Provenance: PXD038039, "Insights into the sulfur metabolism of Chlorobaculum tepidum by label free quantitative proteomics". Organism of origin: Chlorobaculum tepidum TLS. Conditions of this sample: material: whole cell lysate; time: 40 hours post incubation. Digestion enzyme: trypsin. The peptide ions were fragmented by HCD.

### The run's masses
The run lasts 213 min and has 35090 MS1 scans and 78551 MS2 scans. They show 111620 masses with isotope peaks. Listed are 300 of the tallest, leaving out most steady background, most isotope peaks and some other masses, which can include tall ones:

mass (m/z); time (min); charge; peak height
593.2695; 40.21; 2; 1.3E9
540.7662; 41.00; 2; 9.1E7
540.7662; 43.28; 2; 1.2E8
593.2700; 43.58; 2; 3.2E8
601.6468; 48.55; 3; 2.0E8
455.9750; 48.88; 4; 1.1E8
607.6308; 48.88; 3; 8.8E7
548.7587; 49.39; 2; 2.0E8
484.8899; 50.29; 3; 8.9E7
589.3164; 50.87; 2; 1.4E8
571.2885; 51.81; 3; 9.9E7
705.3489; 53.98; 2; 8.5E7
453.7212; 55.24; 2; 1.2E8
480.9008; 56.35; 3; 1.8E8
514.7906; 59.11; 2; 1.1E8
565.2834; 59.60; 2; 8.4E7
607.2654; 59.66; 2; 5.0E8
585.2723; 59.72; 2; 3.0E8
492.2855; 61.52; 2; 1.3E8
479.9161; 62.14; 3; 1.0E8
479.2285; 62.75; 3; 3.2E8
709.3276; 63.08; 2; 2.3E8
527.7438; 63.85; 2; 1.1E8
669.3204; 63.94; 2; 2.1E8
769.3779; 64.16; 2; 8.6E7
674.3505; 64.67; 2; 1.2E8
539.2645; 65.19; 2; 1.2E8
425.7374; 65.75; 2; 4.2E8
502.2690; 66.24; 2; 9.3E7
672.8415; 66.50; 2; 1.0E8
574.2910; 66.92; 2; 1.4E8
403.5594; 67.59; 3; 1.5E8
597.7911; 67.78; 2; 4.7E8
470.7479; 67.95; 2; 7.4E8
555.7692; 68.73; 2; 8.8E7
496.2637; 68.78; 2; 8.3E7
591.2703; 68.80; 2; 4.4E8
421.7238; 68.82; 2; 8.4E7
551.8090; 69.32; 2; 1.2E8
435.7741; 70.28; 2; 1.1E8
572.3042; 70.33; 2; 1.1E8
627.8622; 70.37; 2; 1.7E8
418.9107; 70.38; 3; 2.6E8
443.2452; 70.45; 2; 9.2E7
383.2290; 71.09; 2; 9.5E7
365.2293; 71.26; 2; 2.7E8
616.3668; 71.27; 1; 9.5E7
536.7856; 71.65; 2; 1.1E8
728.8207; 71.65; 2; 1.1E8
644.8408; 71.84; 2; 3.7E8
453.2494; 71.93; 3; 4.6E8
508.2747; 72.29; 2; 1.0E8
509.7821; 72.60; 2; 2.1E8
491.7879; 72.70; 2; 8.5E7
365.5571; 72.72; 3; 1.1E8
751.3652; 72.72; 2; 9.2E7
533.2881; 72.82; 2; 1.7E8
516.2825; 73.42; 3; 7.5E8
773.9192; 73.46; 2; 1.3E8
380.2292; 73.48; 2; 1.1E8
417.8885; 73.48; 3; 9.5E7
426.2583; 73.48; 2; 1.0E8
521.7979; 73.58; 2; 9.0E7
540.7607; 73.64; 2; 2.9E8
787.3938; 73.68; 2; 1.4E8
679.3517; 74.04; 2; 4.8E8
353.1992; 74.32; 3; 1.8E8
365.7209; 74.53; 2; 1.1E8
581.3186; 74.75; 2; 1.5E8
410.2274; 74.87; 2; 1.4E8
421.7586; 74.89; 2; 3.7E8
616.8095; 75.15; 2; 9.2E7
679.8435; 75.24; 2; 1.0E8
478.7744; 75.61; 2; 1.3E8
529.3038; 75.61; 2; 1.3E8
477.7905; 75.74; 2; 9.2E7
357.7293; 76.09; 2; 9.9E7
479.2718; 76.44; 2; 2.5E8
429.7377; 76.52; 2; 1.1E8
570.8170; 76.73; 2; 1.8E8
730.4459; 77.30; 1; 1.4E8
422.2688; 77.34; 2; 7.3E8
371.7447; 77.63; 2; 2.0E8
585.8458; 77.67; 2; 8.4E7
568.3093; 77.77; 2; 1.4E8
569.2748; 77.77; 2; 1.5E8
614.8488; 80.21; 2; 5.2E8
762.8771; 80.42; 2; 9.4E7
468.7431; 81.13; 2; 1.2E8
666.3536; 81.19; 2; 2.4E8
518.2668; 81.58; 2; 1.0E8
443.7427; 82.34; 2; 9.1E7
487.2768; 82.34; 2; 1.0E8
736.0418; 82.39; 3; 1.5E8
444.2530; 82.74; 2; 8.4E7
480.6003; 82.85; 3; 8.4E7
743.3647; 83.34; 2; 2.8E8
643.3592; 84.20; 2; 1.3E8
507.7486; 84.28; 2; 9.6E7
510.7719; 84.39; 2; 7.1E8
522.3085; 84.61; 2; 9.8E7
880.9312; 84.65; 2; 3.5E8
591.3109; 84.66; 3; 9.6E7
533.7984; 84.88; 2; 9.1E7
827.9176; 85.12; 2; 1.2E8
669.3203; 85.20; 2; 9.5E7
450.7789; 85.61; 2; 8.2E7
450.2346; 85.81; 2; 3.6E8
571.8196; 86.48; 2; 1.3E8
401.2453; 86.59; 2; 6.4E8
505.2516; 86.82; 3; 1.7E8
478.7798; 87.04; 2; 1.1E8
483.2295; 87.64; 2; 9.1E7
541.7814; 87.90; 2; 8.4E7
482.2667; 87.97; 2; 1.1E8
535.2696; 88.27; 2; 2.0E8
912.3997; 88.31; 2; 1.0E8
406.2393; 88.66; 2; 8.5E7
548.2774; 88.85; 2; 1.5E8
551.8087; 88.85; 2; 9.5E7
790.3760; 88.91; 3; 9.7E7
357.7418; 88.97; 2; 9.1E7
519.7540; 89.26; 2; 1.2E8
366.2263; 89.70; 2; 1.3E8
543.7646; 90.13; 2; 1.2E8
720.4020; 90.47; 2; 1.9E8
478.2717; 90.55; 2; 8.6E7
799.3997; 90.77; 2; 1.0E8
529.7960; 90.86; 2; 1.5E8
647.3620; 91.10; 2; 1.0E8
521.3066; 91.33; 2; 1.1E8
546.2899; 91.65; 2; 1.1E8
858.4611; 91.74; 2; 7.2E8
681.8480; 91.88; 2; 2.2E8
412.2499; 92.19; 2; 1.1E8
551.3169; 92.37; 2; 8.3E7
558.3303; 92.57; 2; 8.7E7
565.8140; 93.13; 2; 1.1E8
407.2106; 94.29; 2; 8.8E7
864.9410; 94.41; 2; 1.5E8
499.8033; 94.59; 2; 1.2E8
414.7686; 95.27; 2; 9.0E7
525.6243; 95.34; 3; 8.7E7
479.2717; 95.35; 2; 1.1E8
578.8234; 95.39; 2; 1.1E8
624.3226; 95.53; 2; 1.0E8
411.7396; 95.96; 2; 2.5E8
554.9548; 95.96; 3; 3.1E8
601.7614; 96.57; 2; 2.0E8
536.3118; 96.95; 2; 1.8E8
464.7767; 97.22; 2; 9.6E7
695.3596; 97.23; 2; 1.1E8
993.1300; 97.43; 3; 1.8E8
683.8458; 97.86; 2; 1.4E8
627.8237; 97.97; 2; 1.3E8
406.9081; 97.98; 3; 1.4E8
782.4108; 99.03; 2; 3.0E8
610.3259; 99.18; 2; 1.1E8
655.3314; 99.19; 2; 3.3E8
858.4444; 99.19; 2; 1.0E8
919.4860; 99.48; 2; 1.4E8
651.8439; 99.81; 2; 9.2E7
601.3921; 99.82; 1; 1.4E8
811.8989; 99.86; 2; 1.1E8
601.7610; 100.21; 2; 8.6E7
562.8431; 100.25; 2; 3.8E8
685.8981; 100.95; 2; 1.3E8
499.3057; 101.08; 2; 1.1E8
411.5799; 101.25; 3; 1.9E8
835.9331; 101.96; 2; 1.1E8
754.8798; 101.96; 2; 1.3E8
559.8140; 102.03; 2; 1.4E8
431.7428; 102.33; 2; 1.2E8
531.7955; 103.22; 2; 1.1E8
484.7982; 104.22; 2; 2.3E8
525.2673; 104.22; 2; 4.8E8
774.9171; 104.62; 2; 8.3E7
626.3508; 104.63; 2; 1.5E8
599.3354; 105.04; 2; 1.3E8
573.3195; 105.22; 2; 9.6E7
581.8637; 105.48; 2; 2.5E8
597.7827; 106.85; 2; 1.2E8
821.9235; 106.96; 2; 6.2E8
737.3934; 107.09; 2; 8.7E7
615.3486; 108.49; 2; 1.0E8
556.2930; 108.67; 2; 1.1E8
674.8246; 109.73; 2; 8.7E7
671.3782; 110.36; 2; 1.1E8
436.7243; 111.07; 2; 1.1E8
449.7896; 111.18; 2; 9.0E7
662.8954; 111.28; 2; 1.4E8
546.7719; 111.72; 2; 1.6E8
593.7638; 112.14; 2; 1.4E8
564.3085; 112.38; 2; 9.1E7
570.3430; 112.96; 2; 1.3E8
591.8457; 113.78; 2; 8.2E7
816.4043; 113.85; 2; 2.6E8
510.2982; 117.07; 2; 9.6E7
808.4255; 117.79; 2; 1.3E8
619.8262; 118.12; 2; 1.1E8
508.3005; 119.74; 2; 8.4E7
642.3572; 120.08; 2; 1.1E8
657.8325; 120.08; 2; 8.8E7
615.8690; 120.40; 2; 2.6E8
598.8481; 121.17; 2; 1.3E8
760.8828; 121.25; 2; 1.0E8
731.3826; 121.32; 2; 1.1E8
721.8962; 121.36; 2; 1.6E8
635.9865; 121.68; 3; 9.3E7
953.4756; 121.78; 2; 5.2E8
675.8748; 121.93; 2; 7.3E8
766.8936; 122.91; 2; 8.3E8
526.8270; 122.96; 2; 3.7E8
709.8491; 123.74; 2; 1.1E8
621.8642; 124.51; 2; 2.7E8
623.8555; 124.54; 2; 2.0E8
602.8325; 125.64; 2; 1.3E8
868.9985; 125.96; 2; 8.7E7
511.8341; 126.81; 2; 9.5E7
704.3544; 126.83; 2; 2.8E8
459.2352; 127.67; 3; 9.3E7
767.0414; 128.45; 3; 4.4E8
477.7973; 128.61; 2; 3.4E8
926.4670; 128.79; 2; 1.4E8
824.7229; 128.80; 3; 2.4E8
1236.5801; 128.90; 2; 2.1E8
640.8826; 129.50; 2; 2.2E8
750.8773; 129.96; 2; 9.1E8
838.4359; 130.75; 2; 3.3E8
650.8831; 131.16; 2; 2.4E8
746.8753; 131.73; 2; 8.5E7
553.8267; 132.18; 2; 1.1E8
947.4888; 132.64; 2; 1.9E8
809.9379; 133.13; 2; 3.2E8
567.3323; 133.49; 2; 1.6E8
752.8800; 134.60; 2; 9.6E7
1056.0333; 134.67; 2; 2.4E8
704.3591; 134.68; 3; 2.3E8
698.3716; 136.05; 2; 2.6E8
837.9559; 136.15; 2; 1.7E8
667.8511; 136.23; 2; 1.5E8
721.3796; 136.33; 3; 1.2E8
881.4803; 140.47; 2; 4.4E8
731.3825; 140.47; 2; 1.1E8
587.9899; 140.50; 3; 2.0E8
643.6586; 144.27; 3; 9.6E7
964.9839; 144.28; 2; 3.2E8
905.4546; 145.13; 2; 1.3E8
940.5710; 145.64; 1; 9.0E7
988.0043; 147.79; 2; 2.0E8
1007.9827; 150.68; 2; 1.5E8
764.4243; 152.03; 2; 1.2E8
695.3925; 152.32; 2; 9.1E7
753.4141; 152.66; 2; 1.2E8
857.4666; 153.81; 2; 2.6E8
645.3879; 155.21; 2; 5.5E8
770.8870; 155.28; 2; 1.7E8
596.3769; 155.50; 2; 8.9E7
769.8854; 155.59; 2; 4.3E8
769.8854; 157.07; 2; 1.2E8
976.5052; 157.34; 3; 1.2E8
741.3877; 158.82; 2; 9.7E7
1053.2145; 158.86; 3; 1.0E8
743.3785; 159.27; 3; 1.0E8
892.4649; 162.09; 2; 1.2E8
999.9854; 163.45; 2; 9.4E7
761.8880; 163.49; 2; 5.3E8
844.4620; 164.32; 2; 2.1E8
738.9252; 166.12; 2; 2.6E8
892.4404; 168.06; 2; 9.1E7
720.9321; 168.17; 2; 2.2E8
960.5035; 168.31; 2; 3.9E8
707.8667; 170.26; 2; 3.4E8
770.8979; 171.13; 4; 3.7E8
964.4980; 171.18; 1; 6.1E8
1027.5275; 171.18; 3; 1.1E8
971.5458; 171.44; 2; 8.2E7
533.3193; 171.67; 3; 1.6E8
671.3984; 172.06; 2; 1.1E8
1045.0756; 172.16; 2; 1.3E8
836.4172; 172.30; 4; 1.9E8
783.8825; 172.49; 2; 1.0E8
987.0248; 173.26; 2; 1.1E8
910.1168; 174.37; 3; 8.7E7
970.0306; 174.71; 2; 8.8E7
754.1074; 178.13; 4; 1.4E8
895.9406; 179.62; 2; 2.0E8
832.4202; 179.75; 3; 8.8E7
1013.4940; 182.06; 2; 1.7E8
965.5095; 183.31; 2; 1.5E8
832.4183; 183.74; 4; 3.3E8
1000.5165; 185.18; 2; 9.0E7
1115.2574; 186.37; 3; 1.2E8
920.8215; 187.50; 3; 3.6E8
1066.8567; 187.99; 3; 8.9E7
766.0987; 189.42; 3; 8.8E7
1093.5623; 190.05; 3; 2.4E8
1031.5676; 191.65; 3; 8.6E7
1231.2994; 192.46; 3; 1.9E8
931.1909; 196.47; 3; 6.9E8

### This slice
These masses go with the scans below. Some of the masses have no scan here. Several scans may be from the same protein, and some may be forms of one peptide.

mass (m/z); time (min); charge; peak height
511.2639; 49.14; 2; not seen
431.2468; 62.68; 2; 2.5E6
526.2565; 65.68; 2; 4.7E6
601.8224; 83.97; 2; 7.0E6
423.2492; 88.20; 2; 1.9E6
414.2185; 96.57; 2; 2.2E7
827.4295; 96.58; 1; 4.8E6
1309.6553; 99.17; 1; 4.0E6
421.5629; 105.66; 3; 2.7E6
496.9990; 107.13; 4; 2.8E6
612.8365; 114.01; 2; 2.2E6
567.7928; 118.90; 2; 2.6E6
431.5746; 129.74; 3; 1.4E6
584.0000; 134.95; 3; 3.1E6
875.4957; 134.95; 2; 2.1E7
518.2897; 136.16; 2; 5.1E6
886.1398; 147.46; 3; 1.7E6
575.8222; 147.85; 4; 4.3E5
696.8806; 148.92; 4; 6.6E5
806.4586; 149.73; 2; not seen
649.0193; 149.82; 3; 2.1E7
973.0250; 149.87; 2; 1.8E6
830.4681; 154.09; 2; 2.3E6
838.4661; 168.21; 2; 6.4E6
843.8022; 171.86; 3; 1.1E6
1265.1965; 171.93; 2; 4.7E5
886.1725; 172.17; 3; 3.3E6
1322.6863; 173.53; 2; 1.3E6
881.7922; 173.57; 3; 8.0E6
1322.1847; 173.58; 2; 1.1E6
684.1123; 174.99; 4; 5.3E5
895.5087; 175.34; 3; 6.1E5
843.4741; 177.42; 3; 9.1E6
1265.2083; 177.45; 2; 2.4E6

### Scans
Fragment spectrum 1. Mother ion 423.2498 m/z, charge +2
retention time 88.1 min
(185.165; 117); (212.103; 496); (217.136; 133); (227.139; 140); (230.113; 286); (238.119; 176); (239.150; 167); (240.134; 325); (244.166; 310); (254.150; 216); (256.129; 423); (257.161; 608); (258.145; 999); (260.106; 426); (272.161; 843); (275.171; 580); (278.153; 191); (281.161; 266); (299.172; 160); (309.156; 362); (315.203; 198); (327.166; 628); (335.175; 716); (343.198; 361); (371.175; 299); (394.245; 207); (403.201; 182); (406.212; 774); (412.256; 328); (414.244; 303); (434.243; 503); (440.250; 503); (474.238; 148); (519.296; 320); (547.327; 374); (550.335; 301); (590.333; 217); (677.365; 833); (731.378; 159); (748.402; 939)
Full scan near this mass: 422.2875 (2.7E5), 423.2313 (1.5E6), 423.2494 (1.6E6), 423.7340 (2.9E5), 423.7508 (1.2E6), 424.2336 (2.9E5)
Ions assigned: 278.153: y2, 281.161: b3-H2O, 299.172: b3, 335.175: y3, 394.245: b4-H2O, 412.256: b4, 414.244: precursor-H2O++, 434.243: y4, 547.327: y5, 550.335: b6-H2O
Peptide call: QGILVGMK
P(correct): 0.99
Protein: 2,3,4,5-tetrahydropyridine-2,6-dicarboxylate N-succinyltransferase (dapD, Q8KAA7)

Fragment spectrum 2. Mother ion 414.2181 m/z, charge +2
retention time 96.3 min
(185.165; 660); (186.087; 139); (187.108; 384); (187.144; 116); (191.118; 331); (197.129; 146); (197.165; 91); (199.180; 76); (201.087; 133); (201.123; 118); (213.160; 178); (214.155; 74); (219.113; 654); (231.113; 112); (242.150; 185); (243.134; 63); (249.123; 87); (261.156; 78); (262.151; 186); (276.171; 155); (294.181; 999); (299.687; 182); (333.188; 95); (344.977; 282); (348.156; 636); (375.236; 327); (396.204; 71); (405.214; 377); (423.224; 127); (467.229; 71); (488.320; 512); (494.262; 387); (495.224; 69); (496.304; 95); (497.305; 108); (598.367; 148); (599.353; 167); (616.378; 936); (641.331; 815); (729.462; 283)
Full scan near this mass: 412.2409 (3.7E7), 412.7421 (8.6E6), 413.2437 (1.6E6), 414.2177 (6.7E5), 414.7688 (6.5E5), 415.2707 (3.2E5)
Ions assigned: 187.108: b2, 276.171: y2-H2O, 294.181: y2, 348.156: internal FAE, 405.214: b4, 423.224: y3, 494.262: y4, 495.224: internal FAEF, 641.331: y5
Peptide call: SVFAEFK
P(correct): 0.99
Protein: 2,3,4,5-tetrahydropyridine-2,6-dicarboxylate N-succinyltransferase (dapD, Q8KAA7)
Probable second peptide in the scan: VLQILSR (2+), giving 213.160: b2, 262.151: y2, 375.236: y3, 488.320: y4, 616.378: y5, 729.462: y6

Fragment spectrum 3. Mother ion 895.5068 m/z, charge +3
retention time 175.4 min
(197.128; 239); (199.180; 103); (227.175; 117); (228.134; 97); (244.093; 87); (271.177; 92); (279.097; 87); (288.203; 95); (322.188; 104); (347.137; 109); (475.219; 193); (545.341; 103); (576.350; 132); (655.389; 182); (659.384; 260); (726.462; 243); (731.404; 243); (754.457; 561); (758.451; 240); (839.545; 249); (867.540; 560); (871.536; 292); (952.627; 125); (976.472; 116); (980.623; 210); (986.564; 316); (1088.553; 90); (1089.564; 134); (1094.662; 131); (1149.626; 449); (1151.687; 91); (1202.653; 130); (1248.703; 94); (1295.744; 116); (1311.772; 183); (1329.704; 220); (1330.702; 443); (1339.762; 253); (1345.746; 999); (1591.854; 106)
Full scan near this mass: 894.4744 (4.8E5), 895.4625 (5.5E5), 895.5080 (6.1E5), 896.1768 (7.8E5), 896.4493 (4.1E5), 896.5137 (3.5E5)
Ions assigned: 197.128: internal PV, 199.180: internal IL-CO, 227.175: internal IL, 228.134: internal LN, 271.177: y2-NH3, 279.097: internal YD, 288.203: y2, 475.219: internal PVYD, 545.341: y5, 576.350: b12++, 655.389: b7, 659.384: y6, 726.462: a8, 754.457: b8, 758.451: y7, 839.545: a9, 867.540: b9, 871.536: y8, 952.627: a10, 980.623: b10, 986.564: y9, 1094.662: b11, 1149.626: y10, 1151.687: b12, 1248.703: y11, 1311.772: a14, 1339.762: b14, 1345.746: y12
Peptide call: RAVIGTGVILNGSTPVYDLVNGTVLR
P(correct): 0.99
Protein: 2,3,4,5-tetrahydropyridine-2,6-dicarboxylate N-succinyltransferase (dapD, Q8KAA7)
Probable second peptide in the scan: SAMGIGALLEDGLGDTIR (2+), giving 347.137: b4, 731.404: y7, 1088.553: y10, 1329.704: y13

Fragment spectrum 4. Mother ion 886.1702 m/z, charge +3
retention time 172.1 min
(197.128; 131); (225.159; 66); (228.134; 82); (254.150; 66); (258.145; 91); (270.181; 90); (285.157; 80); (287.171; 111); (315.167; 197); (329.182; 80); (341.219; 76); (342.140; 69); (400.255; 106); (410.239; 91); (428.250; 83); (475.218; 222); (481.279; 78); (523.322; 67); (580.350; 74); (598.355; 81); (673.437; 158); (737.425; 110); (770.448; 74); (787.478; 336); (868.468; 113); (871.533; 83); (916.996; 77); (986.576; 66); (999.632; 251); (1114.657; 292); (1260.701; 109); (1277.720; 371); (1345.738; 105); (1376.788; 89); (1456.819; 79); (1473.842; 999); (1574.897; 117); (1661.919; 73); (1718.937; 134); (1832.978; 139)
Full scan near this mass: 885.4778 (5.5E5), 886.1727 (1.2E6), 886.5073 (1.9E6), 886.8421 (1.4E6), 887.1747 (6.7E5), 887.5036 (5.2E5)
Ions assigned: 197.128: internal PV, 228.134: internal LN, 258.145: internal TGV, 270.181: internal VIG, 285.157: internal LNG, 315.167: internal GTGV, 329.182: internal IGTG, 341.219: b4, 475.218: internal PVYD, 481.279: b6-H2O, 580.350: b7-H2O, 598.355: b7, 673.437: y6, 737.425: y13++, 770.448: y7-NH3, 787.478: y7, 916.996: y17++, 999.632: y9, 1114.657: y10, 1260.701: y11-NH3, 1277.720: y11, 1376.788: y12, 1456.819: y13-NH3, 1473.842: y13, 1574.897: y14, 1661.919: y15, 1718.937: y16, 1832.978: y17
Peptide call: AVIGTGVILNGSTPVYDLVNGTVLRK
P(correct): 0.98
Protein: 2,3,4,5-tetrahydropyridine-2,6-dicarboxylate N-succinyltransferase (dapD, Q8KAA7)

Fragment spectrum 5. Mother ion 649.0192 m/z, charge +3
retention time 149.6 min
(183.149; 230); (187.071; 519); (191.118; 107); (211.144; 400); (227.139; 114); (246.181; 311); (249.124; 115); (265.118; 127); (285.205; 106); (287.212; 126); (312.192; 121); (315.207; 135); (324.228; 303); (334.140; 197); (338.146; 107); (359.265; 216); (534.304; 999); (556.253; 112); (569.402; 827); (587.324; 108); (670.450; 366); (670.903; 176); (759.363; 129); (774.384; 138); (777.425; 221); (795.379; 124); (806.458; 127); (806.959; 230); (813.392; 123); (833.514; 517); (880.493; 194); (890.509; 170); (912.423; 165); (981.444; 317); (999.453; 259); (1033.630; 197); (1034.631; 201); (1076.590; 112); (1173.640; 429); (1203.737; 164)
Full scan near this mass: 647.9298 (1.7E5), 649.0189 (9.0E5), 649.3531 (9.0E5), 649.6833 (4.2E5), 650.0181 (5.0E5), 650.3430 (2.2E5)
Ions assigned: 183.149: internal PL-CO, 187.071: b2, 211.144: internal PL, 246.181: y2, 265.118: internal YT, 285.205: y5++, 312.192: internal TPL, 324.228: internal PLI, 334.140: b3, 338.146: internal AEH, 359.265: y3, 569.402: y5, 670.450: y6, 670.903: y12++, 806.458: y15++, 806.959: y15++ iso1, 833.514: y7, 912.423: b9, 981.444: b10-H2O, 999.453: b10, 1033.630: y9, 1034.631: y9 iso1, 1203.737: y11
Peptide call: GEFAAEHGLSIYTPLIVK
P(correct): 0.99
Protein: 2,3,4,5-tetrahydropyridine-2,6-dicarboxylate N-succinyltransferase (dapD, Q8KAA7)

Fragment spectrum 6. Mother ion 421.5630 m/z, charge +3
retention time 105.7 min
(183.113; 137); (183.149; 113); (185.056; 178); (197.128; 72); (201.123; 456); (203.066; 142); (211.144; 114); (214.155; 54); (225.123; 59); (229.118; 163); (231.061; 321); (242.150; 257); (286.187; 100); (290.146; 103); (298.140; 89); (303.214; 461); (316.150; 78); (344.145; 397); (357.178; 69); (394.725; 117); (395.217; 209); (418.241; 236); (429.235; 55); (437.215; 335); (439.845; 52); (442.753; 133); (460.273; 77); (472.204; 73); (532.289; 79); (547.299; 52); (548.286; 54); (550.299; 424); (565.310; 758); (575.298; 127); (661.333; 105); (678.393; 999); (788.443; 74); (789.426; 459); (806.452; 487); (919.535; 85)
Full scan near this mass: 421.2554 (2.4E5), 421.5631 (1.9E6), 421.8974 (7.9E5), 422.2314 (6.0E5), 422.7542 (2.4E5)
Ions assigned: 201.123: a2, 203.066: internal DD-CO, 214.155: internal LQ-CO, 229.118: b2, 231.061: internal DD, 242.150: internal LQ, 286.187: y2-NH3, 303.214: y2, 316.150: a3, 344.145: b3, 357.178: internal DLQ, 394.725: y6-H2O++, 395.217: y6-NH3++, 418.241: y3, 460.273: y7++, 472.204: internal DDLQ, 532.289: internal LFDR, 547.299: y4-H2O, 548.286: y4-NH3, 565.310: y4, 575.298: y9++, 678.393: y5, 788.443: y6-H2O, 789.426: y6-NH3, 806.452: y6, 919.535: y7
Peptide call: IDDLQLFDRK
P(correct): 0.99
Protein: Signal recognition particle receptor FtsY (ftsY, Q8KFX0)

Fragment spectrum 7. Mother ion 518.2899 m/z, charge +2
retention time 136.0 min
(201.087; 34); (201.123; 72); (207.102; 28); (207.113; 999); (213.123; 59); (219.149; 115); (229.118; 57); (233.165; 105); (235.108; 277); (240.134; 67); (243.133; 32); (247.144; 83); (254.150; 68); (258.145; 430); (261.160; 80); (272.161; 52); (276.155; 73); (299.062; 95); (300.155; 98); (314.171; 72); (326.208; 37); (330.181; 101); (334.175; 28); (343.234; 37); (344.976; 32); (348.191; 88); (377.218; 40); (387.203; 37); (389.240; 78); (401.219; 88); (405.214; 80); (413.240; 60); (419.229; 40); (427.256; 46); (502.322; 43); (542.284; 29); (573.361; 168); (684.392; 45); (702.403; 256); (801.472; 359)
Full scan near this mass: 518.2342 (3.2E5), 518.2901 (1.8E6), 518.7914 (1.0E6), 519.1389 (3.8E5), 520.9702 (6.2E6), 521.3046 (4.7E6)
Ions assigned: 201.087: internal EA, 201.123: internal VE-CO, 207.113: a2, 219.149: internal FV-CO, 229.118: internal VE, 235.108: b2, 243.133: internal LE, 247.144: internal FV, 258.145: y2-H2O, 276.155: y2, 300.155: internal VEA, 314.171: internal EAL, 334.175: b3, 389.240: y3, 413.240: internal VEAL, 427.256: internal EALL, 502.322: y4, 573.361: y5, 684.392: y6-H2O, 702.403: y6, 801.472: y7
Peptide call: SFVEALLEK
P(correct): 0.99
Protein: Signal recognition particle receptor FtsY (ftsY, Q8KFX0)

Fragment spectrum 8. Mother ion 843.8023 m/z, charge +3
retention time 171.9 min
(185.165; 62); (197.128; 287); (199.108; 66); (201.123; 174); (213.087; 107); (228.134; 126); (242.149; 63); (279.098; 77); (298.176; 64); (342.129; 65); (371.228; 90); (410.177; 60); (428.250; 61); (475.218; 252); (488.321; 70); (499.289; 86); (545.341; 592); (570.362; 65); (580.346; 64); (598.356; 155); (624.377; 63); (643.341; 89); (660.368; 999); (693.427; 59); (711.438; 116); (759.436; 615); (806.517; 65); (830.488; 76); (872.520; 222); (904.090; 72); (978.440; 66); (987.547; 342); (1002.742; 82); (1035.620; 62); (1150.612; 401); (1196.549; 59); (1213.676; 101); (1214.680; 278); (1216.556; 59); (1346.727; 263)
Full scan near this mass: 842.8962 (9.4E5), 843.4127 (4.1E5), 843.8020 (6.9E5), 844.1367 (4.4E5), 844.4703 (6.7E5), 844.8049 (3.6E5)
Relative to scan 4, this peptide measures about 127.10 Da lighter. Recurring here: scan 4's b7. Moved by the same mass: that scan's y7 to 660.368 (y6 here), y9 to 872.520 (y8 here), y10 to 987.547 (y9 here), y11 to 1150.612 (y10 here), y13 to 1346.727 (y12 here).
Ions assigned: 197.128: internal PV, 199.108: internal TP, 201.123: internal TV, 228.134: internal LN, 279.098: internal YD, 298.176: internal TPV, 371.228: internal VIGT, 428.250: y8-NH3++, 475.218: internal PVYD, 488.321: y4, 499.289: b6, 545.341: y5, 570.362: a7, 580.346: b7-H2O, 598.356: b7, 643.341: y6-NH3, 660.368: y6, 693.427: b8-H2O, 711.438: b8, 759.436: y7, 806.517: b9-H2O, 872.520: y8, 987.547: y9, 1150.612: y10, 1346.727: y12
Peptide call: AVIGTGVILNGSTPVYDLVN[+0.9840]GTVLR
P(correct): 0.90
Protein: 2,3,4,5-tetrahydropyridine-2,6-dicarboxylate N-succinyltransferase (dapD, Q8KAA7)

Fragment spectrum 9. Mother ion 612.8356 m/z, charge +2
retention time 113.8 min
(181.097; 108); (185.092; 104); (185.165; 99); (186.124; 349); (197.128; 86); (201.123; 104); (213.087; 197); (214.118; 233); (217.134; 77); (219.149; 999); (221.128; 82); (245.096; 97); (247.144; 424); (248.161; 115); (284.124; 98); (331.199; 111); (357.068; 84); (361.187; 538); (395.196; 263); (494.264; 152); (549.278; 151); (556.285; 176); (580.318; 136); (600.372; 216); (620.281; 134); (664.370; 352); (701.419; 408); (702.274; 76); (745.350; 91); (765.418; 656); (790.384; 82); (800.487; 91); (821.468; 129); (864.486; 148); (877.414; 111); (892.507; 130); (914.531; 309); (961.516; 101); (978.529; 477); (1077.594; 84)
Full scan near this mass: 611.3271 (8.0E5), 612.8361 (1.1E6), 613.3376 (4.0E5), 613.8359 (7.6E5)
Ions assigned: 186.124: internal VN-CO, 201.123: internal VT, 214.118: internal VN, 219.149: a2, 247.144: b2, 248.161: y2, 331.199: y3-CH4SO, 361.187: b3, 395.196: y3, 494.264: y4, 600.372: y6-CH4SO, 664.370: y6, 701.419: y7-CH4SO, 765.418: y7, 800.487: y8-CH4SO, 864.486: y8, 914.531: y9-CH4SO, 978.529: y9, 1077.594: y10
Peptide call: FVNVTGLVM[+15.9949]TK
P(correct): 0.99
Protein: Signal recognition particle receptor FtsY (ftsY, Q8KFX0)

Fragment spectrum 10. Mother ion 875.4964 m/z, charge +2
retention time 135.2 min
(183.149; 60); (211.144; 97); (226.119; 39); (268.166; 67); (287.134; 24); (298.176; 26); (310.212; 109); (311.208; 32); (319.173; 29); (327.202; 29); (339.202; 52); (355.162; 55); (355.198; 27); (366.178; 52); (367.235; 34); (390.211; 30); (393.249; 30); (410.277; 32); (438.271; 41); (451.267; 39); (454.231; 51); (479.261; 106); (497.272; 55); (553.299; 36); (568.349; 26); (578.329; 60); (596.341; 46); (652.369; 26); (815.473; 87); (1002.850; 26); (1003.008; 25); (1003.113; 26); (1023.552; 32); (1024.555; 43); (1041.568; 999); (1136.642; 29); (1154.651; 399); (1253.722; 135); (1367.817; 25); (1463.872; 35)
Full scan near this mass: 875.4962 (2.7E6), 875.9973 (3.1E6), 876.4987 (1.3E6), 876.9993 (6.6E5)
Ions assigned: 183.149: internal PL-CO, 211.144: internal PL, 226.119: internal AGP, 268.166: internal GPL, 287.134: b4, 310.212: internal PLV, 319.173: y3, 327.202: internal GAVV, 339.202: internal AGPL, 355.162: internal PEGA, 366.178: b5-H2O, 367.235: internal GPLV, 390.211: y4, 454.231: internal PEGAV, 479.261: b6-H2O, 497.272: b6, 553.299: internal PEGAVV, 568.349: a7, 578.329: b7-H2O, 596.341: b7, 815.473: y9, 1023.552: y11-H2O, 1024.555: y11-NH3, 1041.568: y11, 1136.642: y12-H2O, 1154.651: y12, 1253.722: y13, 1463.872: y15
Peptide call: SAAGPLVIPEGAVVVAGSR
P(correct): 0.90
Protein: 2,3,4,5-tetrahydropyridine-2,6-dicarboxylate N-succinyltransferase (dapD, Q8KAA7)

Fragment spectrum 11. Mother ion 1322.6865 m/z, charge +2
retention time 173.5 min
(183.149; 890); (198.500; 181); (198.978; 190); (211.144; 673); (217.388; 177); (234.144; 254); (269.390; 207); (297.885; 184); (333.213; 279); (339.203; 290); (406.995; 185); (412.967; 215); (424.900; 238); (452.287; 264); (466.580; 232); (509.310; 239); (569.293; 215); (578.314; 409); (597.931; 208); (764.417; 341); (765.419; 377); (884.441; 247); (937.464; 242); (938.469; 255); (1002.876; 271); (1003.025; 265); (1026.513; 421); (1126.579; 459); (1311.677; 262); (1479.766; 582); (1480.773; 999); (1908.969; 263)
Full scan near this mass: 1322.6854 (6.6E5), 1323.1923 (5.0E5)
Ions assigned: 234.144: y2, 333.213: y3, 509.310: internal PIIGQ, 578.314: y6, 764.417: y8, 765.419: y8 iso1, 1026.513: y10, 1311.677: y13, 1479.766: y15, 1480.773: y15 iso1
Peptide call: AGVPIIGQGQGADPASVVFDSVSSAVSK with an M+1 precursor
P(correct): 0.90
Protein: Signal recognition particle receptor FtsY (ftsY, Q8KFX0)

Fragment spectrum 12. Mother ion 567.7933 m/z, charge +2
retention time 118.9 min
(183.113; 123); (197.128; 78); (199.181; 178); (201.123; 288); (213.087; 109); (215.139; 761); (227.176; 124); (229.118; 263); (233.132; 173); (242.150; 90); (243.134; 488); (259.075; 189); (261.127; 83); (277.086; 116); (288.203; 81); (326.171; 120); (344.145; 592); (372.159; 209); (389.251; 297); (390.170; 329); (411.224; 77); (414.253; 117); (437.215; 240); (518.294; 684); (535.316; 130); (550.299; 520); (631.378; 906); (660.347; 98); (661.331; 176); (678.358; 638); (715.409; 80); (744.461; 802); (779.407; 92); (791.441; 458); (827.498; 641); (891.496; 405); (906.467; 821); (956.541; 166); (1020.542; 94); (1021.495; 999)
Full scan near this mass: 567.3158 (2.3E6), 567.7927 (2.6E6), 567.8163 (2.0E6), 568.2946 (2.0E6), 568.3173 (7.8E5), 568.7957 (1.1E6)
Against scan 6, this peptide measures about 128.10 Da lighter. Shared peaks include scan 6's b2 and b3. Shifted by that mass: that scan's y4 to 437.215 (y3 here), y5 to 550.299 (y4 here), y6 to 678.358 (y5 here), y7 to 791.441 (y6 here).
Ions assigned: 201.123: a2, 229.118: b2, 344.145: b3, 437.215: y3, 550.299: y4, 660.347: y5-H2O, 661.331: y5-NH3, 678.358: y5, 791.441: y6, 906.467: y7, 1021.495: y8
Peptide call: IDDLQLFDR
P(correct): 0.99
Protein: Signal recognition particle receptor FtsY (ftsY, Q8KFX0)
Probable second peptide in the scan: LEM[+15.9949]LLETLR (2+), giving 243.134: b2, 288.203: y2, 389.251: y3, 390.170: b3, 518.294: y4, 631.378: y5, 744.461: y6, 891.496: y7, 1020.542: y8

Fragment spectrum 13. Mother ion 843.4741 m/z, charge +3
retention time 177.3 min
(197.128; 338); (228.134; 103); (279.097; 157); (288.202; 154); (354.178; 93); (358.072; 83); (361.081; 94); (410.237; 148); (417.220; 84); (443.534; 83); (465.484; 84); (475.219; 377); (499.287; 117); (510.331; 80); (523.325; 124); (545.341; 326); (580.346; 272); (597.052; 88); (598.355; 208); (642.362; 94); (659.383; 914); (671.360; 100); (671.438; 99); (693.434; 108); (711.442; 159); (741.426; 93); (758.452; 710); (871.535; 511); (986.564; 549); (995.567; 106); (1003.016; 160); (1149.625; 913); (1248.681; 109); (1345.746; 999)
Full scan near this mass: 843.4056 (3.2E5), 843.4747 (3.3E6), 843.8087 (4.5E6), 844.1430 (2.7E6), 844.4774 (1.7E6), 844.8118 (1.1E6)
Against scan 8, the neutral mass is about 0.98 Da lighter. The peaks in common include scan 8's b6, b7, b8 and y5. Shifted by that mass: scan 8's y6 to 659.383, y7 to 758.452, y8 to 871.535, y9 to 986.564, y10 to 1149.625.
Ions assigned: 197.128: internal PV, 228.134: internal LN, 279.097: internal YD, 288.202: y2, 475.219: internal PVYD, 499.287: b6, 545.341: y5, 580.346: b7-H2O, 598.355: b7, 642.362: y6-NH3, 659.383: y6, 693.434: b8-H2O, 711.442: b8, 741.426: y7-NH3, 758.452: y7, 871.535: y8, 986.564: y9, 1149.625: y10, 1345.746: y12
Peptide call: AVIGTGVILNGSTPVYDLVNGTVLR
P(correct): 0.99
Protein: 2,3,4,5-tetrahydropyridine-2,6-dicarboxylate N-succinyltransferase (dapD, Q8KAA7)

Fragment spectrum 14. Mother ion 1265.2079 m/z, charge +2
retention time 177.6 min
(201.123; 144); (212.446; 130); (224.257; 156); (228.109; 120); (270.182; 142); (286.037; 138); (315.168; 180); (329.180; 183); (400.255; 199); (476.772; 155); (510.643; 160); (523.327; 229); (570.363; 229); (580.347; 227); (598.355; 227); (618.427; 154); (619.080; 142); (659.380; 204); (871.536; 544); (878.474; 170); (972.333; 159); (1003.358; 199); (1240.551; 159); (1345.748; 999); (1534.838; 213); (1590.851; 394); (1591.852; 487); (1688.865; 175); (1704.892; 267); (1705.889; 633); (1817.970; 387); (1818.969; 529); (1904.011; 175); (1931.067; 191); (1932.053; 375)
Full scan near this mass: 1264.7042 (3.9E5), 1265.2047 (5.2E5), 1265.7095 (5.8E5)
Ions assigned: 270.182: internal VIG, 315.168: internal GTGV, 329.180: internal IGTG, 570.363: a7, 580.347: b7-H2O, 598.355: b7, 659.380: y6, 871.536: y8, 1345.748: y12, 1590.851: y15, 1591.852: y15 iso1, 1704.892: y16, 1705.889: y16 iso1, 1817.970: y17, 1818.969: y17 iso1, 1931.067: y18
Peptide call: AVIGTGVILNGSTPVYDLVNGTVLR with an M+1 precursor
P(correct): 0.75
Alternatives: AVIGTGVILN[+0.9840]GSTPVYDLVNGTVLR (0.15)
The 1 Da shift has two readings: isotope or deamidation.
Protein: 2,3,4,5-tetrahydropyridine-2,6-dicarboxylate N-succinyltransferase (dapD, Q8KAA7)

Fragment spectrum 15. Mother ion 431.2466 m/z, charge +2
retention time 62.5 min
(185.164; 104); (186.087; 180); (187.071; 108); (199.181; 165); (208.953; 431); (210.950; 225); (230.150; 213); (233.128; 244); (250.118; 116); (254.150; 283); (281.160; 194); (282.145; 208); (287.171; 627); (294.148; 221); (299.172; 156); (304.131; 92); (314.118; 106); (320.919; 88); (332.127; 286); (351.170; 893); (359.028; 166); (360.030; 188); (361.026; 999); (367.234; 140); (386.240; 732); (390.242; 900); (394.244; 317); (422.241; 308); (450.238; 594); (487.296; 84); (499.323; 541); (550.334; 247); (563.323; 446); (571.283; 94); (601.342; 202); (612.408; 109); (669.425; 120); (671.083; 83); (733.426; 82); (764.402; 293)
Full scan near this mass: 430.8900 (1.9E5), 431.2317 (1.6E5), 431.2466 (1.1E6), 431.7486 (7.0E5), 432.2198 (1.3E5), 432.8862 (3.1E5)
Against scan 1, the neutral mass is about 15.99 Da heavier. Recurring here: scan 1's b3. Shifted by that mass: that scan's y2 to 294.148, y3 to 351.170, y4 to 450.238, y5 to 563.323.
Ions assigned: 186.087: b2, 230.150: y2-CH4SO, 281.160: b3-H2O, 282.145: b3-NH3, 287.171: y3-CH4SO, 294.148: y2, 299.172: b3, 304.131: internal VGM[+15.9949], 351.170: y3, 386.240: y4-CH4SO, 394.244: b4-H2O, 422.241: precursor-H2O++, 450.238: y4, 499.323: y5-CH4SO, 550.334: b6-H2O, 563.323: y5, 612.408: y6-CH4SO, 669.425: y7-CH4SO, 733.426: y7
Peptide call: QGILVGM[+15.9949]K
P(correct): 0.99
Protein: 2,3,4,5-tetrahydropyridine-2,6-dicarboxylate N-succinyltransferase (dapD, Q8KAA7)

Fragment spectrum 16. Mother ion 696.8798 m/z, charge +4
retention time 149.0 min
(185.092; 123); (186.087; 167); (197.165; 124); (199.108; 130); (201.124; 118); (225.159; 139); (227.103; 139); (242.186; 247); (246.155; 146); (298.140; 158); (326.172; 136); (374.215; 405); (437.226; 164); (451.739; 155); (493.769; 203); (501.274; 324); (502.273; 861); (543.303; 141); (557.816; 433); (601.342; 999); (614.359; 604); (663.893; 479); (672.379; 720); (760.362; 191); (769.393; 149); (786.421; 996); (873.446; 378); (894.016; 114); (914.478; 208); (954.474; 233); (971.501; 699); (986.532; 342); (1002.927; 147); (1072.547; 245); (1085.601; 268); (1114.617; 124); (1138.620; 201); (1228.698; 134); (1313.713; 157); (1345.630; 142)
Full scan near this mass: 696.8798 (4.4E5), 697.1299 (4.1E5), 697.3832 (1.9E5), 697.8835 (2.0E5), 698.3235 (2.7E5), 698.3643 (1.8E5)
Ions assigned: 186.087: internal GQ, 199.108: internal PE-CO, 225.159: b2-NH3, 227.103: internal PE, 242.186: b2, 246.155: y2, 298.140: internal PEA, 374.215: y3, 451.739: b8++, 501.274: b9++, 502.273: y4, 557.816: b10++, 601.342: y5, 614.359: b11++, 663.893: b12++, 672.379: y6, 769.393: y7-NH3, 786.421: y7, 914.478: y8, 954.474: y9-NH3, 971.501: y9, 1072.547: y10, 1114.617: b10
Peptide call: KIPEAPHEVLLVLDGTTGQNAVQQAR
P(correct): 0.99
Protein: Signal recognition particle receptor FtsY (ftsY, Q8KFX0)

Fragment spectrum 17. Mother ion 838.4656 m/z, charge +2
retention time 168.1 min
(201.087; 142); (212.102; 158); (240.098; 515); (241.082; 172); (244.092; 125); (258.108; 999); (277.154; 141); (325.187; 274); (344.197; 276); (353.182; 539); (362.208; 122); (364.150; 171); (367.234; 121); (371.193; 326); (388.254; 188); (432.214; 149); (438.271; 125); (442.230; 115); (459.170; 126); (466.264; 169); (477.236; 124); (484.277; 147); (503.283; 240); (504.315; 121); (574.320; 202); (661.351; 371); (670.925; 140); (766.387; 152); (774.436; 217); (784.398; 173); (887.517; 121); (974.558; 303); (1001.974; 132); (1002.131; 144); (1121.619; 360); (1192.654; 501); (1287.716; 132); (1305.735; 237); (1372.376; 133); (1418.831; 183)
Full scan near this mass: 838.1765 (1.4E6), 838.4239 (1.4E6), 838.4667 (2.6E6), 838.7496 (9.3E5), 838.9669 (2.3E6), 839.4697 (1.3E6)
Ions assigned: 240.098: b2-H2O, 241.082: b2-NH3, 244.092: internal DQ, 258.108: b2, 353.182: b3-H2O, 371.193: b3, 388.254: y3, 466.264: b4-H2O, 484.277: b4, 503.283: y4, 574.320: y5, 661.351: y6, 774.436: y7, 887.517: y8, 974.558: y9, 1121.619: y10, 1192.654: y11, 1305.735: y12, 1418.831: y13
Peptide call: EQIIAFSLLSADQLK
P(correct): 0.99
Protein: 2,3,4,5-tetrahydropyridine-2,6-dicarboxylate N-succinyltransferase (dapD, Q8KAA7)

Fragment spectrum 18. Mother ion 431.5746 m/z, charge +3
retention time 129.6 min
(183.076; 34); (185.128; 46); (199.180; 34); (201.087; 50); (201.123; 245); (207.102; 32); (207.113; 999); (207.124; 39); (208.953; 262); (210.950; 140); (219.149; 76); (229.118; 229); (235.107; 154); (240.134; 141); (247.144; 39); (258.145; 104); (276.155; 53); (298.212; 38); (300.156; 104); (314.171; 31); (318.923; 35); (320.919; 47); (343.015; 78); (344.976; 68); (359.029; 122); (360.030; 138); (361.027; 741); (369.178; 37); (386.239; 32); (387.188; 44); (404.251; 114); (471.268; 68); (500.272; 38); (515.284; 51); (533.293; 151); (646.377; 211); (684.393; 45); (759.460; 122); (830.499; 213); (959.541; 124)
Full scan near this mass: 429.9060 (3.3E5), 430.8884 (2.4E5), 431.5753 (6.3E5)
Against scan 7, the neutral mass is about 257.14 Da heavier. Recurring here: that scan's b2 and y2. Moved by the same mass: that scan's y3 to 646.377 (y5 here), y4 to 759.460 (y6 here), y5 to 830.499 (y7 here), y6 to 959.541 (y8 here).
Ions assigned: 183.076: internal EA-H2O, 185.128: internal AL, 201.087: internal EA, 201.123: internal VE-CO, 207.113: a2, 219.149: internal FV-CO, 229.118: internal VE, 235.107: b2, 247.144: internal FV, 258.145: y2-H2O, 276.155: y2, 298.212: internal ALL, 300.156: internal VEA, 314.171: internal EAL, 369.178: internal EKE-H2O, 386.239: y3-H2O, 387.188: internal EKE, 404.251: y3, 471.268: y8-H2O++, 500.272: internal LEKE, 515.284: y4-H2O, 533.293: y4, 646.377: y5, 759.460: y6, 830.499: y7, 959.541: y8
Peptide call: SFVEALLEKEK
P(correct): 0.99
Protein: Signal recognition particle receptor FtsY (ftsY, Q8KFX0)

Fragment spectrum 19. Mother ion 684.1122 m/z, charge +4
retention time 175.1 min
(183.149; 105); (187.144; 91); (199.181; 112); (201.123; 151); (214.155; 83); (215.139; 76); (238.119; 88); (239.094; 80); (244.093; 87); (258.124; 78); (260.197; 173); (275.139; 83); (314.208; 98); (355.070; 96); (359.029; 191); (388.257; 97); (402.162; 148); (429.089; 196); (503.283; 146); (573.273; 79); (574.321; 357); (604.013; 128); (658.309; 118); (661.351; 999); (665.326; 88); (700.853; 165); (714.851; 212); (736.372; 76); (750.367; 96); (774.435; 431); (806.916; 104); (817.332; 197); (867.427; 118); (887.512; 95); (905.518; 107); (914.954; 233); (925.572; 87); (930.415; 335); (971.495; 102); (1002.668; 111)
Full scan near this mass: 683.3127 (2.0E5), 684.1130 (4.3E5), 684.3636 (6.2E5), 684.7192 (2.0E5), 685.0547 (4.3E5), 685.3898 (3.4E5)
Compared with scan 17, this peptide measures about 1057.50 Da heavier. Recurring here: that scan's y3, y4, y5, y6, y7 and y8.
Ions assigned: 201.123: internal SL, 244.093: internal DQ, 260.197: y2, 314.208: internal SLL, 388.257: y3, 402.162: internal SADQ, 503.283: y4, 574.321: y5, 658.309: b10++, 661.351: y6, 714.851: b11++, 774.435: y7, 806.916: b13++, 817.332: b6, 887.512: y8, 914.954: b15-H2O++, 930.415: b7, 971.495: b16-H2O++
Peptide call: MEQYHQIKEQIIAFSLLSADQLK
P(correct): 0.99
Protein: 2,3,4,5-tetrahydropyridine-2,6-dicarboxylate N-succinyltransferase (dapD, Q8KAA7)

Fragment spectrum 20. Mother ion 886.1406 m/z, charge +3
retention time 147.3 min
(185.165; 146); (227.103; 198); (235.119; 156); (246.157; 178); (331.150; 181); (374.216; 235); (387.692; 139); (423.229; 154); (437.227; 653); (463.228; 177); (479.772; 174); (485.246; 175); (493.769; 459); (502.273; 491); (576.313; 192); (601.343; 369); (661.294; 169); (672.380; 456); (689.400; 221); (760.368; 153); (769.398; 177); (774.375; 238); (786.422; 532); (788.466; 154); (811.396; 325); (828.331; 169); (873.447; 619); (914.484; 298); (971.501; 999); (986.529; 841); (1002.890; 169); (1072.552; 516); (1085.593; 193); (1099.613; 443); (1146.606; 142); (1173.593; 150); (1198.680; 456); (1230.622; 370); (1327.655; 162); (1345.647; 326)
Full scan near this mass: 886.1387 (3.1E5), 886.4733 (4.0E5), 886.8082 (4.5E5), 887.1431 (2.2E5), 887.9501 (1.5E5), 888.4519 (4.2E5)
Against scan 16, the neutral mass is about 128.09 Da lighter. The peaks in common include scan 16's y3, y4, y5, y6, y7, y8, y9 and y10. Shifted by that mass, divided by the ion's charge: that scan's b8++ to 387.692 (b7++ here), b9++ to 437.227 (b8++ here), b10 to 986.529 (b9 here), b10++ to 493.769 (b9++ here).
Ions assigned: 227.103: internal PE, 235.119: internal PH, 246.157: y2, 374.216: y3, 387.692: b7++, 437.227: b8++, 463.228: internal PHEV, 485.246: y4-NH3, 493.769: b9++, 502.273: y4, 576.313: internal PHEVL, 601.343: y5, 661.294: internal PEAPHE, 672.380: y6, 689.400: internal PHEVLL, 769.398: y7-NH3, 774.375: b7, 786.422: y7, 873.447: b8, 914.484: y8, 971.501: y9, 986.529: b9, 1072.552: y10, 1099.613: b10, 1173.593: y11, 1198.680: b11, 1230.622: y12, 1345.647: y13
Peptide call: IPEAPHEVLLVLDGTTGQNAVQQAR
P(correct): 0.99
Protein: Signal recognition particle receptor FtsY (ftsY, Q8KFX0)

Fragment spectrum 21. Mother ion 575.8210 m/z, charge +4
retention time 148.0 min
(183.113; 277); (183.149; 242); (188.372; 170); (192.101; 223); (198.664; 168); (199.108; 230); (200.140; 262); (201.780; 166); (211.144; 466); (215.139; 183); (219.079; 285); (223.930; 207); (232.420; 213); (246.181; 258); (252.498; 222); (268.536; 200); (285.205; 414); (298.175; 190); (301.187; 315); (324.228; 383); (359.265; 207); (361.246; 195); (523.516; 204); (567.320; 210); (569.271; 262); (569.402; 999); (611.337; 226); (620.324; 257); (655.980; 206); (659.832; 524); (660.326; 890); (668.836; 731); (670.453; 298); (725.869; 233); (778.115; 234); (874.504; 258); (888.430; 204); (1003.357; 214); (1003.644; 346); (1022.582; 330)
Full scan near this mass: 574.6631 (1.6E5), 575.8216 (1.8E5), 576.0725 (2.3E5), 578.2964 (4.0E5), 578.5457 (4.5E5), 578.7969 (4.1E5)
Compared with scan 5, the neutral mass is about 355.22 Da heavier. Shared peaks include that scan's y2, y3, y5, y5++ and y6.
Ions assigned: 200.140: a2, 246.181: y2, 285.205: y5++, 324.228: internal PLI, 359.265: y3, 569.271: b11-NH3++, 569.402: y5, 668.836: b13-H2O++, 670.453: y6, 725.869: b14-NH3++
Peptide call: QVKGEFAAEHGLSIYTPLIVK
P(correct): 0.60
Protein: 2,3,4,5-tetrahydropyridine-2,6-dicarboxylate N-succinyltransferase (dapD, Q8KAA7), if the peptide is right

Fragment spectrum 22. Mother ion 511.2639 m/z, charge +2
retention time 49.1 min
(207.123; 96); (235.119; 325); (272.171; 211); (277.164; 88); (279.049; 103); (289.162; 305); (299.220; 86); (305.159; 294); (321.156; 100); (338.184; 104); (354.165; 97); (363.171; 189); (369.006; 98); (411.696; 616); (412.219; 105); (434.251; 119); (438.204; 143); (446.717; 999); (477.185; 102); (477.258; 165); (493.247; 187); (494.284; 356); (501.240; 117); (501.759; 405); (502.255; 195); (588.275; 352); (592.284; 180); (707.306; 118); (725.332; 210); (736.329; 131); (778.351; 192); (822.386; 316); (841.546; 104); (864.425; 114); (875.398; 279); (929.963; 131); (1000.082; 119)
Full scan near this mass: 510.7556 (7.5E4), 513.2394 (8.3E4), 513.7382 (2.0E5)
Ions assigned: none made
Peptide call: none found

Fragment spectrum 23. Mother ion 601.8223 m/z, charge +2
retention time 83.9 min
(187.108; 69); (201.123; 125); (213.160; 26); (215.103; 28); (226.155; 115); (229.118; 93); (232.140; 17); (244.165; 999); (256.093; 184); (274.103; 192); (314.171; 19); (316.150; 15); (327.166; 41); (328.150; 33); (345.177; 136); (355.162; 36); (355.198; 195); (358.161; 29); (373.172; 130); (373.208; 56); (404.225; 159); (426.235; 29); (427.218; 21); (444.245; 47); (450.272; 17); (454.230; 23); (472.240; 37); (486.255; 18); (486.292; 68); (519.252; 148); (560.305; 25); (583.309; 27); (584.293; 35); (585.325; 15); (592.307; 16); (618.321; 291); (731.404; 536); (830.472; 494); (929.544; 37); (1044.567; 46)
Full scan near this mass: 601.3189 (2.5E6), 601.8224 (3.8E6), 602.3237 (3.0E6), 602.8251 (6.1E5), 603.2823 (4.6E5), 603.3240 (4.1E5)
Ions assigned: 187.108: internal DV-CO, 213.160: internal VL, 215.103: internal DV, 232.140: y2, 256.093: b3-H2O, 274.103: b3, 314.171: internal DVV, 316.150: internal TDV, 345.177: a4, 355.162: b4-H2O, 373.172: b4, 404.225: y4, 444.245: a5, 454.230: b5-H2O, 472.240: b5, 519.252: y5, 585.325: b6, 618.321: y6, 731.404: y7, 830.472: y8, 929.544: y9, 1044.567: y10
Peptide call: GTDVVLVDTAGR
P(correct): 0.99
Protein: Signal recognition particle receptor FtsY (ftsY, Q8KFX0)

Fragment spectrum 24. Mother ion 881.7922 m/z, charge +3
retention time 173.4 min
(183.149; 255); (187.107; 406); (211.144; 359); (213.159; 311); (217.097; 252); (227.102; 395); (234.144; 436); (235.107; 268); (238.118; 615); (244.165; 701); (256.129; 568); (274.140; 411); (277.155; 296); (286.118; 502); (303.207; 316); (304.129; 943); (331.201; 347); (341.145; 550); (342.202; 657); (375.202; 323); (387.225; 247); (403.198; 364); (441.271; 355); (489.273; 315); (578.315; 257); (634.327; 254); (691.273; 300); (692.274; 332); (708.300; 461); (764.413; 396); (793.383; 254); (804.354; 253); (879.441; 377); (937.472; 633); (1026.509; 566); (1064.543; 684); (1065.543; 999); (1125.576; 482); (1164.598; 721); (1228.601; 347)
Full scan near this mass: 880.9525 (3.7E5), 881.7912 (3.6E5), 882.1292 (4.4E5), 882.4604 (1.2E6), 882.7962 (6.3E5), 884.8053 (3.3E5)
Ions assigned: 234.144: y2, 387.225: y4-NH3, 578.315: y6, 764.413: y8, 879.441: y9, 1026.509: y10, 1125.576: y11, 1164.598: b13
Peptide call: AGVPIIGQGQGADPASVVFDSVSSAVSK
P(correct): 0.90
Protein: Signal recognition particle receptor FtsY (ftsY, Q8KFX0)

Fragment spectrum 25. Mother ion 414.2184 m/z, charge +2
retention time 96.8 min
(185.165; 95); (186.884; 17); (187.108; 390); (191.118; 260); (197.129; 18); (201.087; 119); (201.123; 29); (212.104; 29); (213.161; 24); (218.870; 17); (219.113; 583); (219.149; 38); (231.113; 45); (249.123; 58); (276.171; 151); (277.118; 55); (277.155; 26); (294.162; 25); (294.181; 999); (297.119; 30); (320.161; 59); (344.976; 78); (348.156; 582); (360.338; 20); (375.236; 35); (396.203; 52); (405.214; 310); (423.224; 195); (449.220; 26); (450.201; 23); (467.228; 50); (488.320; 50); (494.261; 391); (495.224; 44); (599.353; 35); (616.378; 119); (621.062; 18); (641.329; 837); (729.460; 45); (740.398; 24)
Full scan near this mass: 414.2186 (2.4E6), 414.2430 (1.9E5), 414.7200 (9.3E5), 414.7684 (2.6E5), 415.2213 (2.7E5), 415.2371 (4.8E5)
Same precursor as scan 2. Shared peaks include scan 2's b2, b4, y2, y3, y4 and y5.
Ions assigned: 187.108: b2, 191.118: internal FA-CO, 201.087: internal AE, 219.113: internal FA, 249.123: internal EF-CO, 276.171: y2-H2O, 277.118: internal EF, 277.155: y2-NH3, 294.181: y2, 348.156: internal FAE, 405.214: b4, 423.224: y3, 494.261: y4, 495.224: internal FAEF, 641.329: y5, 740.398: y6
Peptide call: SVFAEFK
P(correct): 0.99
Protein: 2,3,4,5-tetrahydropyridine-2,6-dicarboxylate N-succinyltransferase (dapD, Q8KAA7)

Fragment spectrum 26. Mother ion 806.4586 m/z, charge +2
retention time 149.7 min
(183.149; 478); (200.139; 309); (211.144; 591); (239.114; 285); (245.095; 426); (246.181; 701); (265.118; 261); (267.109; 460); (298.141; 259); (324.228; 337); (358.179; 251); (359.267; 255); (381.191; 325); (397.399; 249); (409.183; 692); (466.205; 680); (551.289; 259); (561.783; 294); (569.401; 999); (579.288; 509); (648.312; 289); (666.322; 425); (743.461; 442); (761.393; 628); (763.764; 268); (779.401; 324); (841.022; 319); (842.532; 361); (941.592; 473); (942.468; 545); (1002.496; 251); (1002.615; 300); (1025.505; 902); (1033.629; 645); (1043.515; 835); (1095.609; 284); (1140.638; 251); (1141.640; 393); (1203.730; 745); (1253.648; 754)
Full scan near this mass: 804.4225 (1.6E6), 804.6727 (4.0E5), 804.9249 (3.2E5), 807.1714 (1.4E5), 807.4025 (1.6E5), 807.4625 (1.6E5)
Compared with scan 5, this peptide measures about 333.13 Da lighter. The peaks in common include scan 5's y2, y3, y5, y9 and y11. Shifted by that mass: that scan's b9 to 579.288 (b6 here), b10 to 666.322 (b7 here).
Ions assigned: 183.149: internal PL-CO, 211.144: internal PL, 239.114: internal EH-CO, 246.181: y2, 265.118: internal YT, 267.109: internal EH, 324.228: internal PLI, 359.267: y3, 381.191: a4, 409.183: b4, 466.205: b5, 551.289: a6, 561.783: b11-H2O++, 569.401: y5, 579.288: b6, 648.312: b7-H2O, 666.322: b7, 761.393: b8-H2O, 779.401: b8, 942.468: b9, 1025.505: b10-H2O, 1033.629: y9, 1043.515: b10, 1203.730: y11, 1253.648: b12
Peptide call: AAEHGLSIYTPLIVK
P(correct): 0.99
Protein: 2,3,4,5-tetrahydropyridine-2,6-dicarboxylate N-succinyltransferase (dapD, Q8KAA7)

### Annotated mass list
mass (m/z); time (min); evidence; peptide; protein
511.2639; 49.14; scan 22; unlabelled; -
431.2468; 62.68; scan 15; QGILVGM[+15.9949]K; dapD
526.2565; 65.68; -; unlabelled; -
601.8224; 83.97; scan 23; GTDVVLVDTAGR; ftsY
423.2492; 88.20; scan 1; QGILVGMK; dapD
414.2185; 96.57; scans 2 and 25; SVFAEFK; dapD
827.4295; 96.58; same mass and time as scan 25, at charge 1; SVFAEFK; dapD
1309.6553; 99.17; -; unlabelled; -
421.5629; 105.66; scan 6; IDDLQLFDRK; ftsY
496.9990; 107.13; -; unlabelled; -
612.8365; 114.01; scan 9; FVNVTGLVM[+15.9949]TK; ftsY
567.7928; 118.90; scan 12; IDDLQLFDR; ftsY
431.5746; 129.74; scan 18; SFVEALLEKEK; ftsY
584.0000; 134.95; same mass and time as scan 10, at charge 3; SAAGPLVIPEGAVVVAGSR; dapD
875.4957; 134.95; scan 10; SAAGPLVIPEGAVVVAGSR; dapD
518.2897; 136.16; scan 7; SFVEALLEK; ftsY
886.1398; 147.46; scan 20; IPEAPHEVLLVLDGTTGQNAVQQAR; ftsY
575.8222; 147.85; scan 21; QVKGEFAAEHGLSIYTPLIVK (uncertain); dapD, if the peptide is right
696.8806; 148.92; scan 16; KIPEAPHEVLLVLDGTTGQNAVQQAR; ftsY
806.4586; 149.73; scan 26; AAEHGLSIYTPLIVK; dapD
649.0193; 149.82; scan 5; GEFAAEHGLSIYTPLIVK; dapD
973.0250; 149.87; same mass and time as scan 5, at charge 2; GEFAAEHGLSIYTPLIVK; dapD
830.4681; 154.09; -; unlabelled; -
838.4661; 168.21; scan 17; EQIIAFSLLSADQLK; dapD
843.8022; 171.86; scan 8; AVIGTGVILNGSTPVYDLVN[+0.9840]GTVLR; dapD
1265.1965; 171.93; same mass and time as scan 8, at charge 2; AVIGTGVILNGSTPVYDLVN[+0.9840]GTVLR; dapD
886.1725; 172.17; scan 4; AVIGTGVILNGSTPVYDLVNGTVLRK; dapD
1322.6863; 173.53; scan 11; AGVPIIGQGQGADPASVVFDSVSSAVSK with an M+1 precursor; ftsY
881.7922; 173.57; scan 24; AGVPIIGQGQGADPASVVFDSVSSAVSK; ftsY
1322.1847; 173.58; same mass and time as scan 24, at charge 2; AGVPIIGQGQGADPASVVFDSVSSAVSK; ftsY
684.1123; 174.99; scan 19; MEQYHQIKEQIIAFSLLSADQLK; dapD
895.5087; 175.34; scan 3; RAVIGTGVILNGSTPVYDLVNGTVLR; dapD
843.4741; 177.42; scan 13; AVIGTGVILNGSTPVYDLVNGTVLR; dapD
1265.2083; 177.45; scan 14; AVIGTGVILNGSTPVYDLVNGTVLR with an M+1 precursor (uncertain); dapD

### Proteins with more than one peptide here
- Scans 1, 2, 3, 4, 5, 8, 10, 13, 14, 15, 17, 19, 25 and 26: 10 peptides of 2,3,4,5-tetrahydropyridine-2,6-dicarboxylate N-succinyltransferase (dapD, Q8KAA7). These scans cover residues 1-23, 30-36, 62-69, 203-248 and 252-269 of its 286 residues. Scan 21 may belong here too.
- Scans 6, 7, 9, 11, 12, 16, 18, 20, 23 and 24: 9 peptides of Signal recognition particle receptor FtsY (ftsY, Q8KFX0). These scans cover residues 166-205, 226-251, 256-266 and 296-316 of its 316 residues.